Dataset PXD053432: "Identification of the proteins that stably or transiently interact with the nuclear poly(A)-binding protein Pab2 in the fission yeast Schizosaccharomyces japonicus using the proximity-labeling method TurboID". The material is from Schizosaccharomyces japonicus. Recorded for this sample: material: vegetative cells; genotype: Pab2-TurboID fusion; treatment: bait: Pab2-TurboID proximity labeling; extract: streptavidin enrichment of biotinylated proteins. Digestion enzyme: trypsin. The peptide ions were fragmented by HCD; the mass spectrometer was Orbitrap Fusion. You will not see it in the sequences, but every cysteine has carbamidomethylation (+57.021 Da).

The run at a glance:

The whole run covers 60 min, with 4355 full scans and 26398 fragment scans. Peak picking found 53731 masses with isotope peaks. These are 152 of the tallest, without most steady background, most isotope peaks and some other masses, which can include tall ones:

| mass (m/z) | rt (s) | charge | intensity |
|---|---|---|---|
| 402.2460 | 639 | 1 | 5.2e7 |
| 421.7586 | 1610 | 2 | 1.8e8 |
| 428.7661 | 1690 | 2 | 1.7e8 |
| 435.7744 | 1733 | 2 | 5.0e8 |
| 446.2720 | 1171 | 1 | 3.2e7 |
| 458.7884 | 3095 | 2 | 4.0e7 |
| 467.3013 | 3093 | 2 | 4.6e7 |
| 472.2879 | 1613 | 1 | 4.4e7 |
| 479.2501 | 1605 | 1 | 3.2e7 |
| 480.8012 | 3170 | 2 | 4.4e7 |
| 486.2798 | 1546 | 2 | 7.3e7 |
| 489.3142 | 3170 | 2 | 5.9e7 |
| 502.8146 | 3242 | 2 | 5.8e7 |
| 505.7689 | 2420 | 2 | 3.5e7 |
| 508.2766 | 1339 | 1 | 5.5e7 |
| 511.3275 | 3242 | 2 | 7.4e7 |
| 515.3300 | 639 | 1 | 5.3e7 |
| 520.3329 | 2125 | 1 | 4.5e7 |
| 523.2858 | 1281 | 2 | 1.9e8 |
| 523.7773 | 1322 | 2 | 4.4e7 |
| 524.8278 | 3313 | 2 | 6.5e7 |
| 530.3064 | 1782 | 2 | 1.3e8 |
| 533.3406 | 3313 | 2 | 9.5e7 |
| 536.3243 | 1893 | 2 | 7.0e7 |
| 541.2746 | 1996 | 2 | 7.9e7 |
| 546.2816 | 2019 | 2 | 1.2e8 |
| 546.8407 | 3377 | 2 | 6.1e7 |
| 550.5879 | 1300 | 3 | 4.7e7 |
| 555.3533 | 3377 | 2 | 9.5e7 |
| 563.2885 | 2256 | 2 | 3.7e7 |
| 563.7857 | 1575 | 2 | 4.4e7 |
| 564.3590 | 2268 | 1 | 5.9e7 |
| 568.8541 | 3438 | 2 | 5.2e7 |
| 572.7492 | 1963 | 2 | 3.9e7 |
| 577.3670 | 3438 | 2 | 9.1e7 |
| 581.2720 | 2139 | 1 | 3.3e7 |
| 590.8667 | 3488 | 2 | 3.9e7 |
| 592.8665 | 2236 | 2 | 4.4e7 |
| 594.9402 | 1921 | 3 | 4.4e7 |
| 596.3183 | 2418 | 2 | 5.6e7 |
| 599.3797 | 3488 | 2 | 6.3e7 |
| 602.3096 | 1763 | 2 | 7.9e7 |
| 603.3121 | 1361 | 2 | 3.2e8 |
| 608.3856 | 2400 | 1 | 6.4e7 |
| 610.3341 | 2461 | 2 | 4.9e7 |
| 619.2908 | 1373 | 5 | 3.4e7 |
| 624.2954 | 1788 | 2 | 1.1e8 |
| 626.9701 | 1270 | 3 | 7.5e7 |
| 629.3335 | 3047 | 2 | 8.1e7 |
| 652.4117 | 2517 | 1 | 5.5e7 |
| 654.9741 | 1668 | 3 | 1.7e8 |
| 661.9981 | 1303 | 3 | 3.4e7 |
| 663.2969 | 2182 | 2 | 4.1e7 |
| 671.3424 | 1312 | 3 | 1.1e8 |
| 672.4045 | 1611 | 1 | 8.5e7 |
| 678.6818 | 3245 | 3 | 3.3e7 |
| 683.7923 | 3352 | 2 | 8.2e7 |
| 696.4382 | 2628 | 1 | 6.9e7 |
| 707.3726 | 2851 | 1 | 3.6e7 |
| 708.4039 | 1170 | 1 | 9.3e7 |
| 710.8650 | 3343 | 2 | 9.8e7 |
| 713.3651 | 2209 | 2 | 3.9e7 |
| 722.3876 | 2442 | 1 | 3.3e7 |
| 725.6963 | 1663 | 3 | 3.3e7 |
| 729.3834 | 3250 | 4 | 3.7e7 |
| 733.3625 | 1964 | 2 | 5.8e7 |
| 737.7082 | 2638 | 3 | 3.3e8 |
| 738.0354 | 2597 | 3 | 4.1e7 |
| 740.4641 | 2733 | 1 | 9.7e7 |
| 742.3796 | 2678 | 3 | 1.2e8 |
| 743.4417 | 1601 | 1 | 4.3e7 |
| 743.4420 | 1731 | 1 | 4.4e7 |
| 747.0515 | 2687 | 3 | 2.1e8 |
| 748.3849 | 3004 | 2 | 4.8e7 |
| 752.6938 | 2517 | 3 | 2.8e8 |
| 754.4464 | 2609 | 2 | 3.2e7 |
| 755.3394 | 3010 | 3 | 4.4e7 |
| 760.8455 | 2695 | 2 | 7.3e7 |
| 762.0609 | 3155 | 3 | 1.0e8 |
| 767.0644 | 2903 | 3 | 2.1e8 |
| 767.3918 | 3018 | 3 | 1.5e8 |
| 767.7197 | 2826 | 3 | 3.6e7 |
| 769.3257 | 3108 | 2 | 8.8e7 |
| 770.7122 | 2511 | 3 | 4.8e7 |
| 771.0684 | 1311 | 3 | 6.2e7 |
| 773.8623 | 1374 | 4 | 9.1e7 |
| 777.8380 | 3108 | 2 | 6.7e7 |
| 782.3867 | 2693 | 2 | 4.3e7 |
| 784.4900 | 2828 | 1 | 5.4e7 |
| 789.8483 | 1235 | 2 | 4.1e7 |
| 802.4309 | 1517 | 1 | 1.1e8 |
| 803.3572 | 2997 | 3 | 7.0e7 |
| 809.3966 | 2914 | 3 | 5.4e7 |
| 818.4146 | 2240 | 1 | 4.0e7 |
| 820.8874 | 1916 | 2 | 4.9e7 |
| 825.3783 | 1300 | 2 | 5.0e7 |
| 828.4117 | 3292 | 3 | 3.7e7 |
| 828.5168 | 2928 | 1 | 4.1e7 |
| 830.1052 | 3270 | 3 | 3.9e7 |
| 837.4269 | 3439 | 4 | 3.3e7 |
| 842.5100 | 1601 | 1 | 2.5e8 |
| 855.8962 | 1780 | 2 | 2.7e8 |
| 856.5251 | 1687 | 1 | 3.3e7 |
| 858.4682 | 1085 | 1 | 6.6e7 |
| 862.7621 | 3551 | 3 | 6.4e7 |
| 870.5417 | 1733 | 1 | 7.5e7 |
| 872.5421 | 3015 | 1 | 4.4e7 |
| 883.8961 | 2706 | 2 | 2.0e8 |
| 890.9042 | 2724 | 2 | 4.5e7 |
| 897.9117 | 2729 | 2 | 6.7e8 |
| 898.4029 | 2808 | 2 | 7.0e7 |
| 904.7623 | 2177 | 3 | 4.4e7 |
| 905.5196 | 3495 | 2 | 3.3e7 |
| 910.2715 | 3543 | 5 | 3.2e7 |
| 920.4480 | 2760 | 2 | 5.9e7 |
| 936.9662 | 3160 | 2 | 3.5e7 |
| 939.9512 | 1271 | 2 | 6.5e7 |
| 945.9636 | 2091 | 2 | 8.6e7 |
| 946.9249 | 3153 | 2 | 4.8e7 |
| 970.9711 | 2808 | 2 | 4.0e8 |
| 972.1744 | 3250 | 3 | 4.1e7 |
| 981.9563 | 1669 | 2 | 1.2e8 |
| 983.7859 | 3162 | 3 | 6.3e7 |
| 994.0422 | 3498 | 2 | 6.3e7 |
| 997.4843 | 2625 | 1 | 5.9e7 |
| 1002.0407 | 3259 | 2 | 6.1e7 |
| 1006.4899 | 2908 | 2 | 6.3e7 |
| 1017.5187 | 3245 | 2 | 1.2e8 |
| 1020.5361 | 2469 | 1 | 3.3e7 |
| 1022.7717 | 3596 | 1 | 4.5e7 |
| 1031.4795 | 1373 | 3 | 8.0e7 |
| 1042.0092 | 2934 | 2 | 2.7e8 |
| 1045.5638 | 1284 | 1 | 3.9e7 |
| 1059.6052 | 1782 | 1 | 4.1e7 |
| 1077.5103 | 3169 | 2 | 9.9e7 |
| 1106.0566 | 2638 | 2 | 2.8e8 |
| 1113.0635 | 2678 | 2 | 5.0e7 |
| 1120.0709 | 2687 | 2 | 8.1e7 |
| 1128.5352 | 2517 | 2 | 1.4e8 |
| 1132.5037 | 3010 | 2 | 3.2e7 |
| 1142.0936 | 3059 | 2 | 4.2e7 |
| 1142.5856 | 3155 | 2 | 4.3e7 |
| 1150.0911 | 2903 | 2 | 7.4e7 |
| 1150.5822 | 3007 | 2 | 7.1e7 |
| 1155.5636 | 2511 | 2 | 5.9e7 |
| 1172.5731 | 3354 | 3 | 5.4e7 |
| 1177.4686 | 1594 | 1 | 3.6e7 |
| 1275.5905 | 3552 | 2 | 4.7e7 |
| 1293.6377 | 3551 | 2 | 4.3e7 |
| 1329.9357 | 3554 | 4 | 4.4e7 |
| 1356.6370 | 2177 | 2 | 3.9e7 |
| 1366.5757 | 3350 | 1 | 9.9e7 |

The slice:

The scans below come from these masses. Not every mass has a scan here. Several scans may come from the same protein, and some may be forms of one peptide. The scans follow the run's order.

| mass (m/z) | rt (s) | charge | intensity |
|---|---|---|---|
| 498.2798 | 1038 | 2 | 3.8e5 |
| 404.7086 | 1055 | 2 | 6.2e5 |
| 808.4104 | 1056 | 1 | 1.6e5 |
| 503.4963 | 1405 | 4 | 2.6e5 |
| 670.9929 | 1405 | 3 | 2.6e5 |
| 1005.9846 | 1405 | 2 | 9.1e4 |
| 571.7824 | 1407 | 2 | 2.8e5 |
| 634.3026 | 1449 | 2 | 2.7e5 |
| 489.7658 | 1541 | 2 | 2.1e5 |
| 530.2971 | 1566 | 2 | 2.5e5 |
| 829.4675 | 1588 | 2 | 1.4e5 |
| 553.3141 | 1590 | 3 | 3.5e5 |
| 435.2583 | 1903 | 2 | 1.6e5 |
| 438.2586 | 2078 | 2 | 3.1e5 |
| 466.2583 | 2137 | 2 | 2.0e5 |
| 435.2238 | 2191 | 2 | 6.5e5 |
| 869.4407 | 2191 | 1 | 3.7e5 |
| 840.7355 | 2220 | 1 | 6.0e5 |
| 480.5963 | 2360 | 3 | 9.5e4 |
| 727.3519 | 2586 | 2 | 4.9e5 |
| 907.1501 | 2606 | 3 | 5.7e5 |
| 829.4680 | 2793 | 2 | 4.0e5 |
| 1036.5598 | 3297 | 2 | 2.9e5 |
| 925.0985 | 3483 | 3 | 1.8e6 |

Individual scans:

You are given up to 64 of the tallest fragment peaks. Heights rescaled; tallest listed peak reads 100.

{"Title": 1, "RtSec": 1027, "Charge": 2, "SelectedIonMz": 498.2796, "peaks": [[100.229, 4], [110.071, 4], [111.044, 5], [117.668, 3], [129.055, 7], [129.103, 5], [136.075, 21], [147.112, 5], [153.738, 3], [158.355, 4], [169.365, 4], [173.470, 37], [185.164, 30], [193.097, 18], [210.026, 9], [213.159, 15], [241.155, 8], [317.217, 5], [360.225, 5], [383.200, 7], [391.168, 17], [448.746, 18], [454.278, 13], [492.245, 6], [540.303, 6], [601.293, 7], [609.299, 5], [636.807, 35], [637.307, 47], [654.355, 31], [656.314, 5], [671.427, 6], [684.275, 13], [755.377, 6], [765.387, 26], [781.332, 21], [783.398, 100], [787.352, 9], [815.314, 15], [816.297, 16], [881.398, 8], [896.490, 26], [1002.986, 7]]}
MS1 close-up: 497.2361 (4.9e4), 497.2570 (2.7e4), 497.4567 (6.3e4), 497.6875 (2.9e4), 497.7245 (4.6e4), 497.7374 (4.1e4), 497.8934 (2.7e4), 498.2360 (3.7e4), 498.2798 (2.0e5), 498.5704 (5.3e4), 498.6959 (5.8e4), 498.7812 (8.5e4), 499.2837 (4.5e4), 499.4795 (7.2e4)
Sequence: VLEAEHGLK (confidence 0.99)
Assignments: 110.071 -> immonium H, 129.103 -> y1-H2O, 147.112 -> y1, 185.164 -> a2, 213.159 -> b2, 317.217 -> y3, 383.200 -> y7-H2O^2+, 448.746 -> y8^2+, 454.278 -> y4, 654.355 -> y6, 765.387 -> y7-H2O, 783.398 -> y7, 896.490 -> y8

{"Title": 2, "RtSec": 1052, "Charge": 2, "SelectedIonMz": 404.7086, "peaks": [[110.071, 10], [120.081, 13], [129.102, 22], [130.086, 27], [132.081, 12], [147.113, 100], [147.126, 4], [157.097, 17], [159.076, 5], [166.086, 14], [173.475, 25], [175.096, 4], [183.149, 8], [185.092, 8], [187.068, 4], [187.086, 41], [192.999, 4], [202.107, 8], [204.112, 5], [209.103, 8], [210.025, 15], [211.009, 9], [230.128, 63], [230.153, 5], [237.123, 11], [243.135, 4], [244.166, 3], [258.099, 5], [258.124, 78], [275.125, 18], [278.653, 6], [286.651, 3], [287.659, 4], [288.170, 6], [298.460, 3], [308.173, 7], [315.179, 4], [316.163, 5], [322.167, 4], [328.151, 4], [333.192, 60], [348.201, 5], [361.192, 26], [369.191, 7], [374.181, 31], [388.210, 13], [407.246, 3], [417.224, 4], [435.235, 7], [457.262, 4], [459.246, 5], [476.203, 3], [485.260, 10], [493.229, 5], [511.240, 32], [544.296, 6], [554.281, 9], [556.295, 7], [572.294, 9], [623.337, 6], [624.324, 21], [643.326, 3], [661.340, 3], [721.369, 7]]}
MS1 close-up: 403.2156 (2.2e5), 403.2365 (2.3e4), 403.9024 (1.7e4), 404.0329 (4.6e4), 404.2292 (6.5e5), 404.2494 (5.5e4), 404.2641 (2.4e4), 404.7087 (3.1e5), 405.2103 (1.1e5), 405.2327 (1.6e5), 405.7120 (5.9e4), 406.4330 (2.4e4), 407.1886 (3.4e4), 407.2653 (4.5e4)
Sequence: SPIHHAF (confidence 0.99)
Assignments: 110.071 -> immonium H, 120.081 -> immonium F, 157.097 -> a2, 166.086 -> y1, 185.092 -> b2, 237.123 -> y2, 286.651 -> b5^2+, 322.167 -> b6^2+, 348.201 -> int PIH, 361.192 -> y6^2+, 374.181 -> y3, 388.210 -> int IHH, 417.224 -> b4-H2O, 435.235 -> b4, 459.246 -> int IHHA, 485.260 -> int PIHH, 493.229 -> y4-H2O, 511.240 -> y4, 544.296 -> a5, 554.281 -> b5-H2O, 556.295 -> int PIHHA, 572.294 -> b5, 624.324 -> y5, 643.326 -> b6, 721.369 -> y6

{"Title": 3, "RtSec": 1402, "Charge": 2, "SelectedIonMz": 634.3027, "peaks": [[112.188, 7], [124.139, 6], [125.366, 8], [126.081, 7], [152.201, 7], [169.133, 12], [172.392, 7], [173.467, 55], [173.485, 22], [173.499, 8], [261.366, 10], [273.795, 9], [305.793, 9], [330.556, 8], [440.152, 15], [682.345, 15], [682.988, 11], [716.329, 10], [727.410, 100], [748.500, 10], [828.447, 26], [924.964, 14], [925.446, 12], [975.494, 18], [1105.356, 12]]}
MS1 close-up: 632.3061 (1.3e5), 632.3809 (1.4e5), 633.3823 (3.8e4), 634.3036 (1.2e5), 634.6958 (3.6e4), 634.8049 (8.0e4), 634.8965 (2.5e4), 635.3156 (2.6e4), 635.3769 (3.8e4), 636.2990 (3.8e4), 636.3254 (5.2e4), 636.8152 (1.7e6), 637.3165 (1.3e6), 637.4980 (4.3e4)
Sequence: YEM[Oxidation]TPEGVAVR (confidence 0.90)
Assignments: 440.152 -> b3, 727.410 -> y7, 828.447 -> y8, 975.494 -> y9

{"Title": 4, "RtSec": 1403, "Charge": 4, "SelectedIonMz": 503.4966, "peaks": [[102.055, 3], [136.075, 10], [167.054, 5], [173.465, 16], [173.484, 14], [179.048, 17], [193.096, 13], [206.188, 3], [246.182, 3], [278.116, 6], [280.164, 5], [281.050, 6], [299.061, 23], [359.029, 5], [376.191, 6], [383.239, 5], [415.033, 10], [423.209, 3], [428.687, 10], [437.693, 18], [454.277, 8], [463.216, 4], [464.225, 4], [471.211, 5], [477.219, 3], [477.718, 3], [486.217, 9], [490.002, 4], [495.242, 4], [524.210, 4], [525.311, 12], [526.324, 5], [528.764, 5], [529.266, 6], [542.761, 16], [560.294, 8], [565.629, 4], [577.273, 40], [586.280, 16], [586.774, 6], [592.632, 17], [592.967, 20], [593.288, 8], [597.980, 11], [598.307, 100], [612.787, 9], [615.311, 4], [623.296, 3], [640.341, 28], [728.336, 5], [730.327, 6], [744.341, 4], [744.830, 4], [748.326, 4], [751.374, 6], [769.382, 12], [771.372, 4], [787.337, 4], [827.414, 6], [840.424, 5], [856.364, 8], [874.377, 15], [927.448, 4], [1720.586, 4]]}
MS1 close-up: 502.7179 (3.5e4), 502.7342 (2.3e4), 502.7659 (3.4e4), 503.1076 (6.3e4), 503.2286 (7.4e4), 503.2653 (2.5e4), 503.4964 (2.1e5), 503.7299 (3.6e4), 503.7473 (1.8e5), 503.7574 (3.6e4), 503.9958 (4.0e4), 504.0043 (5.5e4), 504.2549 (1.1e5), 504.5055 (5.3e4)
Sequence: [Gln->pyro-Glu]-QGTHSVHGSPLSAEDAAHVK (confidence 0.99)
Assignments: 102.055 -> immonium E, 246.182 -> y2, 376.191 -> y7-H2O^2+, 383.239 -> y3, 428.687 -> b9-H2O^2+, 437.693 -> b9^2+, 454.277 -> y4, 464.225 -> y9^2+, 477.219 -> b10-H2O^2+, 477.718 -> b10-H2O^2+ iso1, 486.217 -> b10^2+, 525.311 -> y5, 542.761 -> b11^2+, 560.294 -> y11-H2O^2+, 577.273 -> b12-H2O^2+, 586.280 -> b12^2+, 612.787 -> b13-H2O^2+, 640.341 -> y6, 730.327 -> b7, 751.374 -> y7-H2O, 769.382 -> y7, 787.337 -> b8, 840.424 -> y8, 856.364 -> b9-H2O, 874.377 -> b9, 927.448 -> y9

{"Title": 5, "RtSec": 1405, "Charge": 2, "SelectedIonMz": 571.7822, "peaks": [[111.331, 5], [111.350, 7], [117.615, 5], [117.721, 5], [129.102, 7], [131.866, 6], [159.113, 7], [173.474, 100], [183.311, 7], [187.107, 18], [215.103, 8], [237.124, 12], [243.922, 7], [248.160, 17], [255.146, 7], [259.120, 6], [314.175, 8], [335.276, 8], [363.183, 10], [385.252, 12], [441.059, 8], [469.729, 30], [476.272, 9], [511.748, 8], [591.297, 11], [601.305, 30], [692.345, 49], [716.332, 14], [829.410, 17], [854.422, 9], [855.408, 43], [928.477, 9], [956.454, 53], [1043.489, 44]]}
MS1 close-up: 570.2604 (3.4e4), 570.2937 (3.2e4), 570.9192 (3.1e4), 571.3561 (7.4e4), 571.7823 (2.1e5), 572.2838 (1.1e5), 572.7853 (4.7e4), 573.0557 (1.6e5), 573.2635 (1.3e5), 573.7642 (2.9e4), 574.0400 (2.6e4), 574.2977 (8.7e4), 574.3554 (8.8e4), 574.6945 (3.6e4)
Sequence: VSTYTDLDTK (confidence 0.99)
Assignments: 129.102 -> y1-H2O, 159.113 -> a2, 187.107 -> b2, 248.160 -> y2, 363.183 -> y3, 469.729 -> y8-H2O^2+, 476.272 -> y4, 591.297 -> y5, 692.345 -> y6, 855.408 -> y7, 956.454 -> y8, 1043.489 -> y9

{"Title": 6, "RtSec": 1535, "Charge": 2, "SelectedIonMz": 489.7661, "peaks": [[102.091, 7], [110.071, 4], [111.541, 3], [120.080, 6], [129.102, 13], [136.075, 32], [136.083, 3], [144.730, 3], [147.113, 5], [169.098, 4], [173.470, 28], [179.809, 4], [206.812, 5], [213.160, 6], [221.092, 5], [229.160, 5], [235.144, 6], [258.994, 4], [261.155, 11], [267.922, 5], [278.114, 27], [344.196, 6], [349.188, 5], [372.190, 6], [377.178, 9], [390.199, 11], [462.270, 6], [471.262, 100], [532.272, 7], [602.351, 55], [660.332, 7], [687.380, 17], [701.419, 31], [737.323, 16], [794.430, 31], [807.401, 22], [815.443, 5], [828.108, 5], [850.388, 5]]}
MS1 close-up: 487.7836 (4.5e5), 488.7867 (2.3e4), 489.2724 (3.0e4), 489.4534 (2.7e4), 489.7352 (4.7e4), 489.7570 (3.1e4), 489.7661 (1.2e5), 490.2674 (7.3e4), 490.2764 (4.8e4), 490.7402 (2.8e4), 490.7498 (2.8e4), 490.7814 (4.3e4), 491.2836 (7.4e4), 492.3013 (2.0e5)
Sequence: GGYVLVENK (confidence 0.99)
Assignments: 129.102 -> y1-H2O, 136.075 -> immonium Y, 147.113 -> y1, 213.160 -> int VL, 221.092 -> int GY, 261.155 -> y2, 278.114 -> b3, 349.188 -> a4, 372.190 -> y3-H2O, 377.178 -> b4, 390.199 -> y3, 602.351 -> y5, 701.419 -> y6

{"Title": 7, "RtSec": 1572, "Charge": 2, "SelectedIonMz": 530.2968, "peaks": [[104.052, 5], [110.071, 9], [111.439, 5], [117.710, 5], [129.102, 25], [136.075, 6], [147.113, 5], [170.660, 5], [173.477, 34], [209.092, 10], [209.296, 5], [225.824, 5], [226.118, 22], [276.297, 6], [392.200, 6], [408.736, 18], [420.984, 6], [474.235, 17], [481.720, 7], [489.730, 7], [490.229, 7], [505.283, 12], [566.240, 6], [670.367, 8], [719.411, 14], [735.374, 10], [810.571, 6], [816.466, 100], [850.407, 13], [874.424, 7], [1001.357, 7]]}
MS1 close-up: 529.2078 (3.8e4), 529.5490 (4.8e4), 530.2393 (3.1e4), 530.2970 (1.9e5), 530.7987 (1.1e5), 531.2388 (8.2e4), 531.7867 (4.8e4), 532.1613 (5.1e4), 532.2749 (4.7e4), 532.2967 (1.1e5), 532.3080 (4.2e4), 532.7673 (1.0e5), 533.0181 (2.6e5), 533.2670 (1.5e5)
Sequence: DKPTLINMK (confidence 0.95)
Assignments: 104.052 -> immonium M, 129.102 -> y1-H2O, 147.113 -> y1, 226.118 -> b2-H2O, 392.200 -> y3, 408.736 -> y7^2+, 505.283 -> y4, 719.411 -> y6, 816.466 -> y7

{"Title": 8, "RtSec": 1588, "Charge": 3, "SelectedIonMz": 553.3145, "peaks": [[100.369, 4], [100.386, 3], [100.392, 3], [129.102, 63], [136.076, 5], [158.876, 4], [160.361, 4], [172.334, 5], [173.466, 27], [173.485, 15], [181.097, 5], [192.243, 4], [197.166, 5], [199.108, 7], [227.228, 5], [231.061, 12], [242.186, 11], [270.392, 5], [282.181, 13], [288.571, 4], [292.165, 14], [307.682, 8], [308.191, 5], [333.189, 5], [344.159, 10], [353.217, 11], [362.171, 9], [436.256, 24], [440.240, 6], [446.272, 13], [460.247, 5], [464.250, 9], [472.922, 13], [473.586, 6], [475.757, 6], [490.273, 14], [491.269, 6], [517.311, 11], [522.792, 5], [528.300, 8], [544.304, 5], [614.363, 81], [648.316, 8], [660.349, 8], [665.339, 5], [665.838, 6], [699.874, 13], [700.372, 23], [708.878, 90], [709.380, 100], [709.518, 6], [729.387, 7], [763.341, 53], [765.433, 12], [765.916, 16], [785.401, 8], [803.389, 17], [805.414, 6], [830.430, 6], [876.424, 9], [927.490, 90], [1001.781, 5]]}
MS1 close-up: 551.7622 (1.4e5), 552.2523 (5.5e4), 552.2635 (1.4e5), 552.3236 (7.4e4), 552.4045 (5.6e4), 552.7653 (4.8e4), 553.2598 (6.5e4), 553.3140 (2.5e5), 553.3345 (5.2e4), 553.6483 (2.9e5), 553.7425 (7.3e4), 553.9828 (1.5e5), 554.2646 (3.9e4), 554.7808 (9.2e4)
Sequence: KLPTYKPTDPAIASR (confidence 0.99)
Assignments: 136.076 -> immonium Y, 181.097 -> int PT-H2O, 199.108 -> int PT, 242.186 -> b2, 282.181 -> int PAI, 292.165 -> int YK, 307.682 -> y6^2+, 333.189 -> y3, 344.159 -> int PTY-H2O, 353.217 -> int PAIA, 362.171 -> int PTY, 446.272 -> y4, 464.250 -> y9^2+, 472.922 -> y13^3+, 517.311 -> y5, 522.792 -> b9^2+, 528.300 -> y10^2+, 614.363 -> y6, 660.349 -> y12^2+, 699.874 -> y13-H2O^2+, 700.372 -> y13-NH3^2+, 708.878 -> y13^2+, 709.380 -> y13^2+ iso1, 729.387 -> y7, 765.433 -> y14^2+, 830.430 -> y8, 927.490 -> y9

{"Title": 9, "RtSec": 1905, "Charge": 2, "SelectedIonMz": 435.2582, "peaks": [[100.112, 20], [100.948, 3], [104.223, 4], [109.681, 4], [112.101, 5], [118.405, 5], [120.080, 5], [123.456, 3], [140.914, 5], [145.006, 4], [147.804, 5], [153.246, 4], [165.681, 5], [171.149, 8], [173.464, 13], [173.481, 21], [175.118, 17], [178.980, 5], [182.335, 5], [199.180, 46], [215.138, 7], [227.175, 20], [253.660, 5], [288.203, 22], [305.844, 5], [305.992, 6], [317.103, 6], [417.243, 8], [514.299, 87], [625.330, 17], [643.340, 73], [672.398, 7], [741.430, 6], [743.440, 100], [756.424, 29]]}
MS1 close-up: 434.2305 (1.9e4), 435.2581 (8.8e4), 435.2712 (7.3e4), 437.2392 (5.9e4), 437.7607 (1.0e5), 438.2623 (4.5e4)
Sequence: LLEPELR (confidence 0.99)
Assignments: 175.118 -> y1, 199.180 -> a2, 227.175 -> b2, 288.203 -> y2, 417.243 -> y3, 514.299 -> y4, 625.330 -> y5-H2O, 643.340 -> y5, 756.424 -> y6

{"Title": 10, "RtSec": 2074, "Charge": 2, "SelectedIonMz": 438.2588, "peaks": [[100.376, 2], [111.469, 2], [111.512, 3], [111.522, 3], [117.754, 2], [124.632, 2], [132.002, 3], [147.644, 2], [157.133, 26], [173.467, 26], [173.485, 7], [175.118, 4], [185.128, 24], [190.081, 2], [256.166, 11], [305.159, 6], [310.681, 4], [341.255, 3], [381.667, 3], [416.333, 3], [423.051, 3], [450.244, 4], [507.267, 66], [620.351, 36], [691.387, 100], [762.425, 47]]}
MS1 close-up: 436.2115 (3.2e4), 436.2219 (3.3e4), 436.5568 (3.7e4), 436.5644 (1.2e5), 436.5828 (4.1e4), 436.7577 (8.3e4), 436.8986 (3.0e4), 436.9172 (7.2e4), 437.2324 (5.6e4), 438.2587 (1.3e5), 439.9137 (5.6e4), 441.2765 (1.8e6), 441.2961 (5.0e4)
Sequence: LAALGQFR (confidence 0.99)
Assignments: 157.133 -> a2, 175.118 -> y1, 185.128 -> b2, 256.166 -> b3, 305.159 -> y2-NH3, 310.681 -> y5^2+, 450.244 -> y3, 507.267 -> y4, 620.351 -> y5, 691.387 -> y6, 762.425 -> y7

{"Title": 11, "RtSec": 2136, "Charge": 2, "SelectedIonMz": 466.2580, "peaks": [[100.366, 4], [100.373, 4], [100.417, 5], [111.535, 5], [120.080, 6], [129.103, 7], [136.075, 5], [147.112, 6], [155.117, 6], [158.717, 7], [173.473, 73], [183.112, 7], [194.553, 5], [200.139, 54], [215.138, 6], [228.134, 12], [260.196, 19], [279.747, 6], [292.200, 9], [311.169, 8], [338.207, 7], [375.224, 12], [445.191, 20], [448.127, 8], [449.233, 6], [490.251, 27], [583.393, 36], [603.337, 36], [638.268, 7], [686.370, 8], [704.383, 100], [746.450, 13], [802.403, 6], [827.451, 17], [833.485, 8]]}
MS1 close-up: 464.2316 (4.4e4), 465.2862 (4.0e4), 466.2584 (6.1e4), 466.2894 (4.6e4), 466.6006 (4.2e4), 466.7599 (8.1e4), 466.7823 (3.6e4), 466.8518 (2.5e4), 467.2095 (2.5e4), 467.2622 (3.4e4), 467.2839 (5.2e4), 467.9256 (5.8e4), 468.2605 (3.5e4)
Sequence: NLTIDDLK (confidence 0.99)
Assignments: 129.103 -> y1-H2O, 147.112 -> y1, 200.139 -> a2, 215.138 -> int LT, 228.134 -> b2, 260.196 -> y2, 311.169 -> b3-H2O, 375.224 -> y3, 445.191 -> int TIDD, 490.251 -> y4, 603.337 -> y5, 686.370 -> y6-H2O, 704.383 -> y6

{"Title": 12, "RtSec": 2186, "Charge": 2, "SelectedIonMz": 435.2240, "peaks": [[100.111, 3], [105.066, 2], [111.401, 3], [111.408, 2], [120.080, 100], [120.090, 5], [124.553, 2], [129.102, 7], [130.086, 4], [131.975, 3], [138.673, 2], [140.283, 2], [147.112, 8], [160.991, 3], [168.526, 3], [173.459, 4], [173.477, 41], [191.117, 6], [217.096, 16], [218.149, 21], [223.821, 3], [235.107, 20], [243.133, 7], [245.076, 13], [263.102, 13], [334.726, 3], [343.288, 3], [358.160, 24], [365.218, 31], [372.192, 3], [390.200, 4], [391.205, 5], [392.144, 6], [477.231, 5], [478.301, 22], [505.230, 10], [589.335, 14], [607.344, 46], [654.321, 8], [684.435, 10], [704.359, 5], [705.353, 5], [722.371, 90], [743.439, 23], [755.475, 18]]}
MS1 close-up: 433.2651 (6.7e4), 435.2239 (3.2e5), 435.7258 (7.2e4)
Sequence: FDELFAK (confidence 0.99)
Assignments: 120.080 -> immonium F, 129.102 -> y1-H2O, 130.086 -> y1-NH3, 147.112 -> y1, 218.149 -> y2, 235.107 -> a2, 243.133 -> int EL, 245.076 -> int DE, 263.102 -> b2, 358.160 -> int DEL, 365.218 -> y3, 372.192 -> int ELF-H2O, 390.200 -> int ELF, 392.144 -> b3, 477.231 -> a4, 478.301 -> y4, 505.230 -> b4, 589.335 -> y5-H2O, 607.344 -> y5, 704.359 -> y6-H2O, 722.371 -> y6

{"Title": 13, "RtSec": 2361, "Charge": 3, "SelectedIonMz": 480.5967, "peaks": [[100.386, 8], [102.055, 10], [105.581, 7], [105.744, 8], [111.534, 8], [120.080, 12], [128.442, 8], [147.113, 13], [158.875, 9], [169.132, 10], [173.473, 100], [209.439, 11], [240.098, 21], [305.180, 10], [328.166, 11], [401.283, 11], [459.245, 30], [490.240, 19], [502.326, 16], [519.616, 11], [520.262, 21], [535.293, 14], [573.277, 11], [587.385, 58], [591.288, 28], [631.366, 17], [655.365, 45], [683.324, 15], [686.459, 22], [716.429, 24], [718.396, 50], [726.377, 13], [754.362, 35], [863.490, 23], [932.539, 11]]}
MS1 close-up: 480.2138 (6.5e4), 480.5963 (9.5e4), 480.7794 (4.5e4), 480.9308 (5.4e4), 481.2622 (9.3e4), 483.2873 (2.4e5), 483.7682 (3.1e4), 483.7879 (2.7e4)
Sequence: EQIHTLSEELLK (confidence 0.99)
Assignments: 102.055 -> a1, 147.113 -> y1, 240.098 -> b2-H2O, 490.240 -> b4-H2O, 502.326 -> y4, 535.293 -> y9^2+, 591.288 -> b5-H2O, 631.366 -> y5, 718.396 -> y6, 932.539 -> y8

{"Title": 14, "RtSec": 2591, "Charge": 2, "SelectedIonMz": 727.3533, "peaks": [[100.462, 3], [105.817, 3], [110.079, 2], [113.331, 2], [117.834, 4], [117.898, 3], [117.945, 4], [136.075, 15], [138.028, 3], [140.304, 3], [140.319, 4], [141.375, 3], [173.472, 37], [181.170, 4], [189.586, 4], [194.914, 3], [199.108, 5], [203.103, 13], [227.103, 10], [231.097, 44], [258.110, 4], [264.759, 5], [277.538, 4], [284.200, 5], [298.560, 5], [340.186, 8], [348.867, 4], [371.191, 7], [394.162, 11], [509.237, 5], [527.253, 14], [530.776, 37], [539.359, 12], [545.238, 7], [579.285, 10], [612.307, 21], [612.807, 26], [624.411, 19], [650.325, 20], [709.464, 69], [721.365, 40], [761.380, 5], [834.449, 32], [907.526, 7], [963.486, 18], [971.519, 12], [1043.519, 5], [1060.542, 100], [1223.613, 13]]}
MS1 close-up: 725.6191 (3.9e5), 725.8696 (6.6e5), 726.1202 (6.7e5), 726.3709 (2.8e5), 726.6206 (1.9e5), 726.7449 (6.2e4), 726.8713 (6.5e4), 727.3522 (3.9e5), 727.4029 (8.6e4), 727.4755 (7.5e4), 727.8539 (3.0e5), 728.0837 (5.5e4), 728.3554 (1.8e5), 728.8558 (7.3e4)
Sequence: TEYPELAAQFER (confidence 0.99)
Assignments: 136.075 -> immonium Y, 199.108 -> int PE-CO, 203.103 -> a2, 227.103 -> int PE, 231.097 -> b2, 340.186 -> int PEL, 394.162 -> b3, 530.776 -> y9^2+, 579.285 -> y4, 612.307 -> y10^2+, 612.807 -> y10^2+ iso1, 650.325 -> y5, 721.365 -> y6, 834.449 -> y7, 963.486 -> y8, 1043.519 -> y9-NH3, 1060.542 -> y9, 1223.613 -> y10

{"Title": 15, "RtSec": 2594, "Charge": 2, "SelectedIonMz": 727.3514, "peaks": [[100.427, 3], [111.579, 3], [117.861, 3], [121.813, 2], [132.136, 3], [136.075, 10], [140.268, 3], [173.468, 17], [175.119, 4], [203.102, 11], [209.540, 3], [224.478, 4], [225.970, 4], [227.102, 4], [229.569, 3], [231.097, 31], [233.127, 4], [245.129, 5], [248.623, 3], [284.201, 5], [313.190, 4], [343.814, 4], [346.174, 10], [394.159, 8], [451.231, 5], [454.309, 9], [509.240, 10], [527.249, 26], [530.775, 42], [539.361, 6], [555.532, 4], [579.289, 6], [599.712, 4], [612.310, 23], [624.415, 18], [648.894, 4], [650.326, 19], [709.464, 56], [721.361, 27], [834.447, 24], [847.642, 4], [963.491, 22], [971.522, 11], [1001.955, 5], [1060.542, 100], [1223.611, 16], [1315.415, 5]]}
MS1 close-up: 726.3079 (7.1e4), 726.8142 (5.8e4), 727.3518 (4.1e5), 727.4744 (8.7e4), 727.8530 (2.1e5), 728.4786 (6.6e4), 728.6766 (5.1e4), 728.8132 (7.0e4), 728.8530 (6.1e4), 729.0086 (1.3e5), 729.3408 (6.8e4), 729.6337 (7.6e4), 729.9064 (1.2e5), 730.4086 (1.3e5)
Same precursor as scan 14 and at about the same time. Recurring here: that scan's y5, y6, y7, y8, y9, y9^2+, y10 and y10^2+.
Sequence: TEYPELAAQFER (confidence 0.99)
Assignments: 136.075 -> immonium Y, 175.119 -> y1, 203.102 -> a2, 227.102 -> int PE, 231.097 -> b2, 394.159 -> b3, 451.231 -> y3, 530.775 -> y9^2+, 579.289 -> y4, 612.310 -> y10^2+, 650.326 -> y5, 721.361 -> y6, 834.447 -> y7, 963.491 -> y8, 1060.542 -> y9, 1223.611 -> y10

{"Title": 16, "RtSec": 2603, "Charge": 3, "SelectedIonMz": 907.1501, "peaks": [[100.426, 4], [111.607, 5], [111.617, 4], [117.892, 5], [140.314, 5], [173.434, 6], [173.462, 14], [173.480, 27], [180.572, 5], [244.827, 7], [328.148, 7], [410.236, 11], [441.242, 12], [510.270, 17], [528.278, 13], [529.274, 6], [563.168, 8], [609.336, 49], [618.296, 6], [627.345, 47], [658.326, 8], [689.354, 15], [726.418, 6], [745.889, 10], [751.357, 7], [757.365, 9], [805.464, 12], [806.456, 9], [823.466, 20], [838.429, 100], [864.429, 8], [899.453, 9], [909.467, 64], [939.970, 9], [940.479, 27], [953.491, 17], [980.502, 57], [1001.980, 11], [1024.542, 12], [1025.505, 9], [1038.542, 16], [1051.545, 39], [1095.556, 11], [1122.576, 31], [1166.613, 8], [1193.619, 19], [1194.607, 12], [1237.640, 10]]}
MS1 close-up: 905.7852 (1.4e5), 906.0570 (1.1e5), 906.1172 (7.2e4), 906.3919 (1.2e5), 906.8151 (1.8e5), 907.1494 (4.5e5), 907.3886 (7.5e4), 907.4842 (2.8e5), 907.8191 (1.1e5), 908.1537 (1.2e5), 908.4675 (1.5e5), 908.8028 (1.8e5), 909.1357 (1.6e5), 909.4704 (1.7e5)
Sequence: not identified

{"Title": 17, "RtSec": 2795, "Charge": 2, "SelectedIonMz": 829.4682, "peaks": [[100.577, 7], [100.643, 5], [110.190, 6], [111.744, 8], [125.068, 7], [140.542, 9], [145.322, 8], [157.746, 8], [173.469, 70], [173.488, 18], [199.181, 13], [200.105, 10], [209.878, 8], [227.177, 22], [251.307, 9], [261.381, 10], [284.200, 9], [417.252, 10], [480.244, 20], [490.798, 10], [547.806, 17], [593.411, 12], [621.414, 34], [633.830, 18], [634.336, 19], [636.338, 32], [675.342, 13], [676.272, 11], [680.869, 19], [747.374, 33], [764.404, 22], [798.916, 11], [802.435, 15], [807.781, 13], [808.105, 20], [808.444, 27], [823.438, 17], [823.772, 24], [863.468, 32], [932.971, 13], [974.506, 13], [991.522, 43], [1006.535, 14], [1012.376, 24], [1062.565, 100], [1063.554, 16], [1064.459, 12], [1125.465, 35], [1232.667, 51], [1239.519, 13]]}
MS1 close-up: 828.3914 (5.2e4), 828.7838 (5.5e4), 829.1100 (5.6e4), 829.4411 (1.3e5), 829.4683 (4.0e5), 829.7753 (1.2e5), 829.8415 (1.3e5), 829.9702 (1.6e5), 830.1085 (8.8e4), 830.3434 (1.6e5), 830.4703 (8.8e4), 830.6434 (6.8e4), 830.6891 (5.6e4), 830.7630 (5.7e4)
Sequence: ILAQGLAQVQGVDFAK (confidence 0.99)
Assignments: 199.181 -> a2, 200.105 -> int AQ, 227.177 -> b2, 480.244 -> y4, 636.338 -> y6, 680.869 -> y13^2+, 747.374 -> y7-NH3, 764.404 -> y7, 863.468 -> y8, 974.506 -> y9-NH3, 991.522 -> y9, 1062.565 -> y10, 1232.667 -> y12

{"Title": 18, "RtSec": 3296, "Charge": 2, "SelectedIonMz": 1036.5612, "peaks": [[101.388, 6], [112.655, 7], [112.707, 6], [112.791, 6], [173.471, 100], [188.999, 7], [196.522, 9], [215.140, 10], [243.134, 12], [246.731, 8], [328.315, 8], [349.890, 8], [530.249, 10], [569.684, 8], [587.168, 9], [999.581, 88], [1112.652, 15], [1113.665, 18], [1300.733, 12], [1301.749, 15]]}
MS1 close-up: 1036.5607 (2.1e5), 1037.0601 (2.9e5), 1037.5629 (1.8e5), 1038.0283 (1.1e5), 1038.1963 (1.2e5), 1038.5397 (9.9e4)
Sequence: EILEDATSTLPSALITQAAK (confidence 0.60)
Assignments: 215.140 -> a2, 243.134 -> b2, 999.581 -> y10, 1112.652 -> y11, 1113.665 -> y11 iso1, 1300.733 -> y13

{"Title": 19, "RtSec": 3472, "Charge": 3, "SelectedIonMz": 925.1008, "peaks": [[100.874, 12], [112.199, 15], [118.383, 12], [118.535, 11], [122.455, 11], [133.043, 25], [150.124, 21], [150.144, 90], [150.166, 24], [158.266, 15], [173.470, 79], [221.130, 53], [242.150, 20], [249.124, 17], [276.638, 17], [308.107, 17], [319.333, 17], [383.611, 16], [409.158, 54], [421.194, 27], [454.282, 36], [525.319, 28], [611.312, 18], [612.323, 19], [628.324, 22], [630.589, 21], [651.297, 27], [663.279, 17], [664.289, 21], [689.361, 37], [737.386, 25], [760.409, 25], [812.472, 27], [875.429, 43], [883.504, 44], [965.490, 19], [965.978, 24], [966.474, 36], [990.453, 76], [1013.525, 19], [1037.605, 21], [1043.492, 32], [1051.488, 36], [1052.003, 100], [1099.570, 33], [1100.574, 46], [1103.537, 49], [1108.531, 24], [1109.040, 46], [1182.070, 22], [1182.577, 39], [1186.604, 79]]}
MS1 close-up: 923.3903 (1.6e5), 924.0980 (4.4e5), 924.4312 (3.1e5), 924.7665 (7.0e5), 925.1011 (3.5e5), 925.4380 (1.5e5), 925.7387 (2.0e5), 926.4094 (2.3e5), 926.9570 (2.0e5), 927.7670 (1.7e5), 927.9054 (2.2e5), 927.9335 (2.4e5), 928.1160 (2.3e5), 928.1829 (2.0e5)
Sequence: TFCFLGDGCLQEGVSSEASSLAGHLK as its M+3 isotope (confidence 0.80); else TFCFLGDGCLQ[Deamidated]EGVSSEASSLAGHLK as its M+2 isotope (confidence 0.10)
A deamidated peptide is hard to tell from a heavier isotope of the unmodified one.
Assignments for the leading candidate: 133.043 -> immonium C(cam), 221.130 -> a2, 242.150 -> int LAG, 249.124 -> b2, 409.158 -> b3, 421.194 -> int CFL, 454.282 -> y4, 525.319 -> y5, 651.297 -> b5-H2O, 812.472 -> y8, 883.504 -> y9, 1051.488 -> y21^2+, 1099.570 -> y11, 1100.574 -> y11 iso1, 1186.604 -> y12

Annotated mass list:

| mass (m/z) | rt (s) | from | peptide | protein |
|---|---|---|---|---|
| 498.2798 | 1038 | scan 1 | VLEAEHGLK | tkt1 |
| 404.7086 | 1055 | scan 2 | SPIHHAF | tkt1 |
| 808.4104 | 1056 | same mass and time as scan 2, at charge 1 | SPIHHAF | tkt1 |
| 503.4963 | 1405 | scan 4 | [Gln->pyro-Glu]-QGTHSVHGSPLSAEDAAHVK | tkt1 |
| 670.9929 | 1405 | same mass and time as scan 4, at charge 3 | [Gln->pyro-Glu]-QGTHSVHGSPLSAEDAAHVK | tkt1 |
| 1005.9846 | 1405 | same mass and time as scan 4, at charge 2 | [Gln->pyro-Glu]-QGTHSVHGSPLSAEDAAHVK | tkt1 |
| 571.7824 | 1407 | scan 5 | VSTYTDLDTK | tkt1 |
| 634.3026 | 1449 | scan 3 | YEM[Oxidation]TPEGVAVR | tkt1 |
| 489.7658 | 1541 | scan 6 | GGYVLVENK | tkt1 |
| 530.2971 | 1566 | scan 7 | DKPTLINMK | tkt1 |
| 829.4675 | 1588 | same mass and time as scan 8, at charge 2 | KLPTYKPTDPAIASR | tkt1 |
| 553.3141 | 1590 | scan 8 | KLPTYKPTDPAIASR | tkt1 |
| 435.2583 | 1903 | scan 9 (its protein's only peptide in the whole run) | LLEPELR | mta1 (rests on one peptide) |
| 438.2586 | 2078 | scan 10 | LAALGQFR | tkt1 |
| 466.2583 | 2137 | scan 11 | NLTIDDLK | tkt1 |
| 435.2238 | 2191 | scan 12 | FDELFAK | tkt1 |
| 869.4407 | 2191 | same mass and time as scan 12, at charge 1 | FDELFAK | tkt1 |
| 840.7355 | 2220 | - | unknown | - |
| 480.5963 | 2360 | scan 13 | EQIHTLSEELLK | pgl1 |
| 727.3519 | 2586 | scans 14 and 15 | TEYPELAAQFER | tkt1 |
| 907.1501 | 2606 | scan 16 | unknown | - |
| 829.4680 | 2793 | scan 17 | ILAQGLAQVQGVDFAK | pgl1 |
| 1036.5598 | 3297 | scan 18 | EILEDATSTLPSALITQAAK (uncertain) | pgl1, if the peptide is right |
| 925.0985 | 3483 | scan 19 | TFCFLGDGCLQEGVSSEASSLAGHLK as its M+3 isotope (uncertain) | tkt1 |

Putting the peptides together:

- Scans 1, 2, 3, 4, 5, 6, 7, 8, 10, 11, 12, 14, 15 and 19: 13 peptides of Transketolase (tkt1, B6K5F9). These scans cover residues 2-11, 86-93, 155-180, 243-251, 261-280, 315-321, 324-335, 348-362, 457-464, 547-555, 577-585, 652-662 and 678-684 of its 684 residues.
- Scans 13 and 17: 2 peptides of 6-phosphogluconolactonase (pgl1, B6JZ01). These scans cover residues 46-61 and 97-108 of its 255 residues. Scan 18 may belong here too.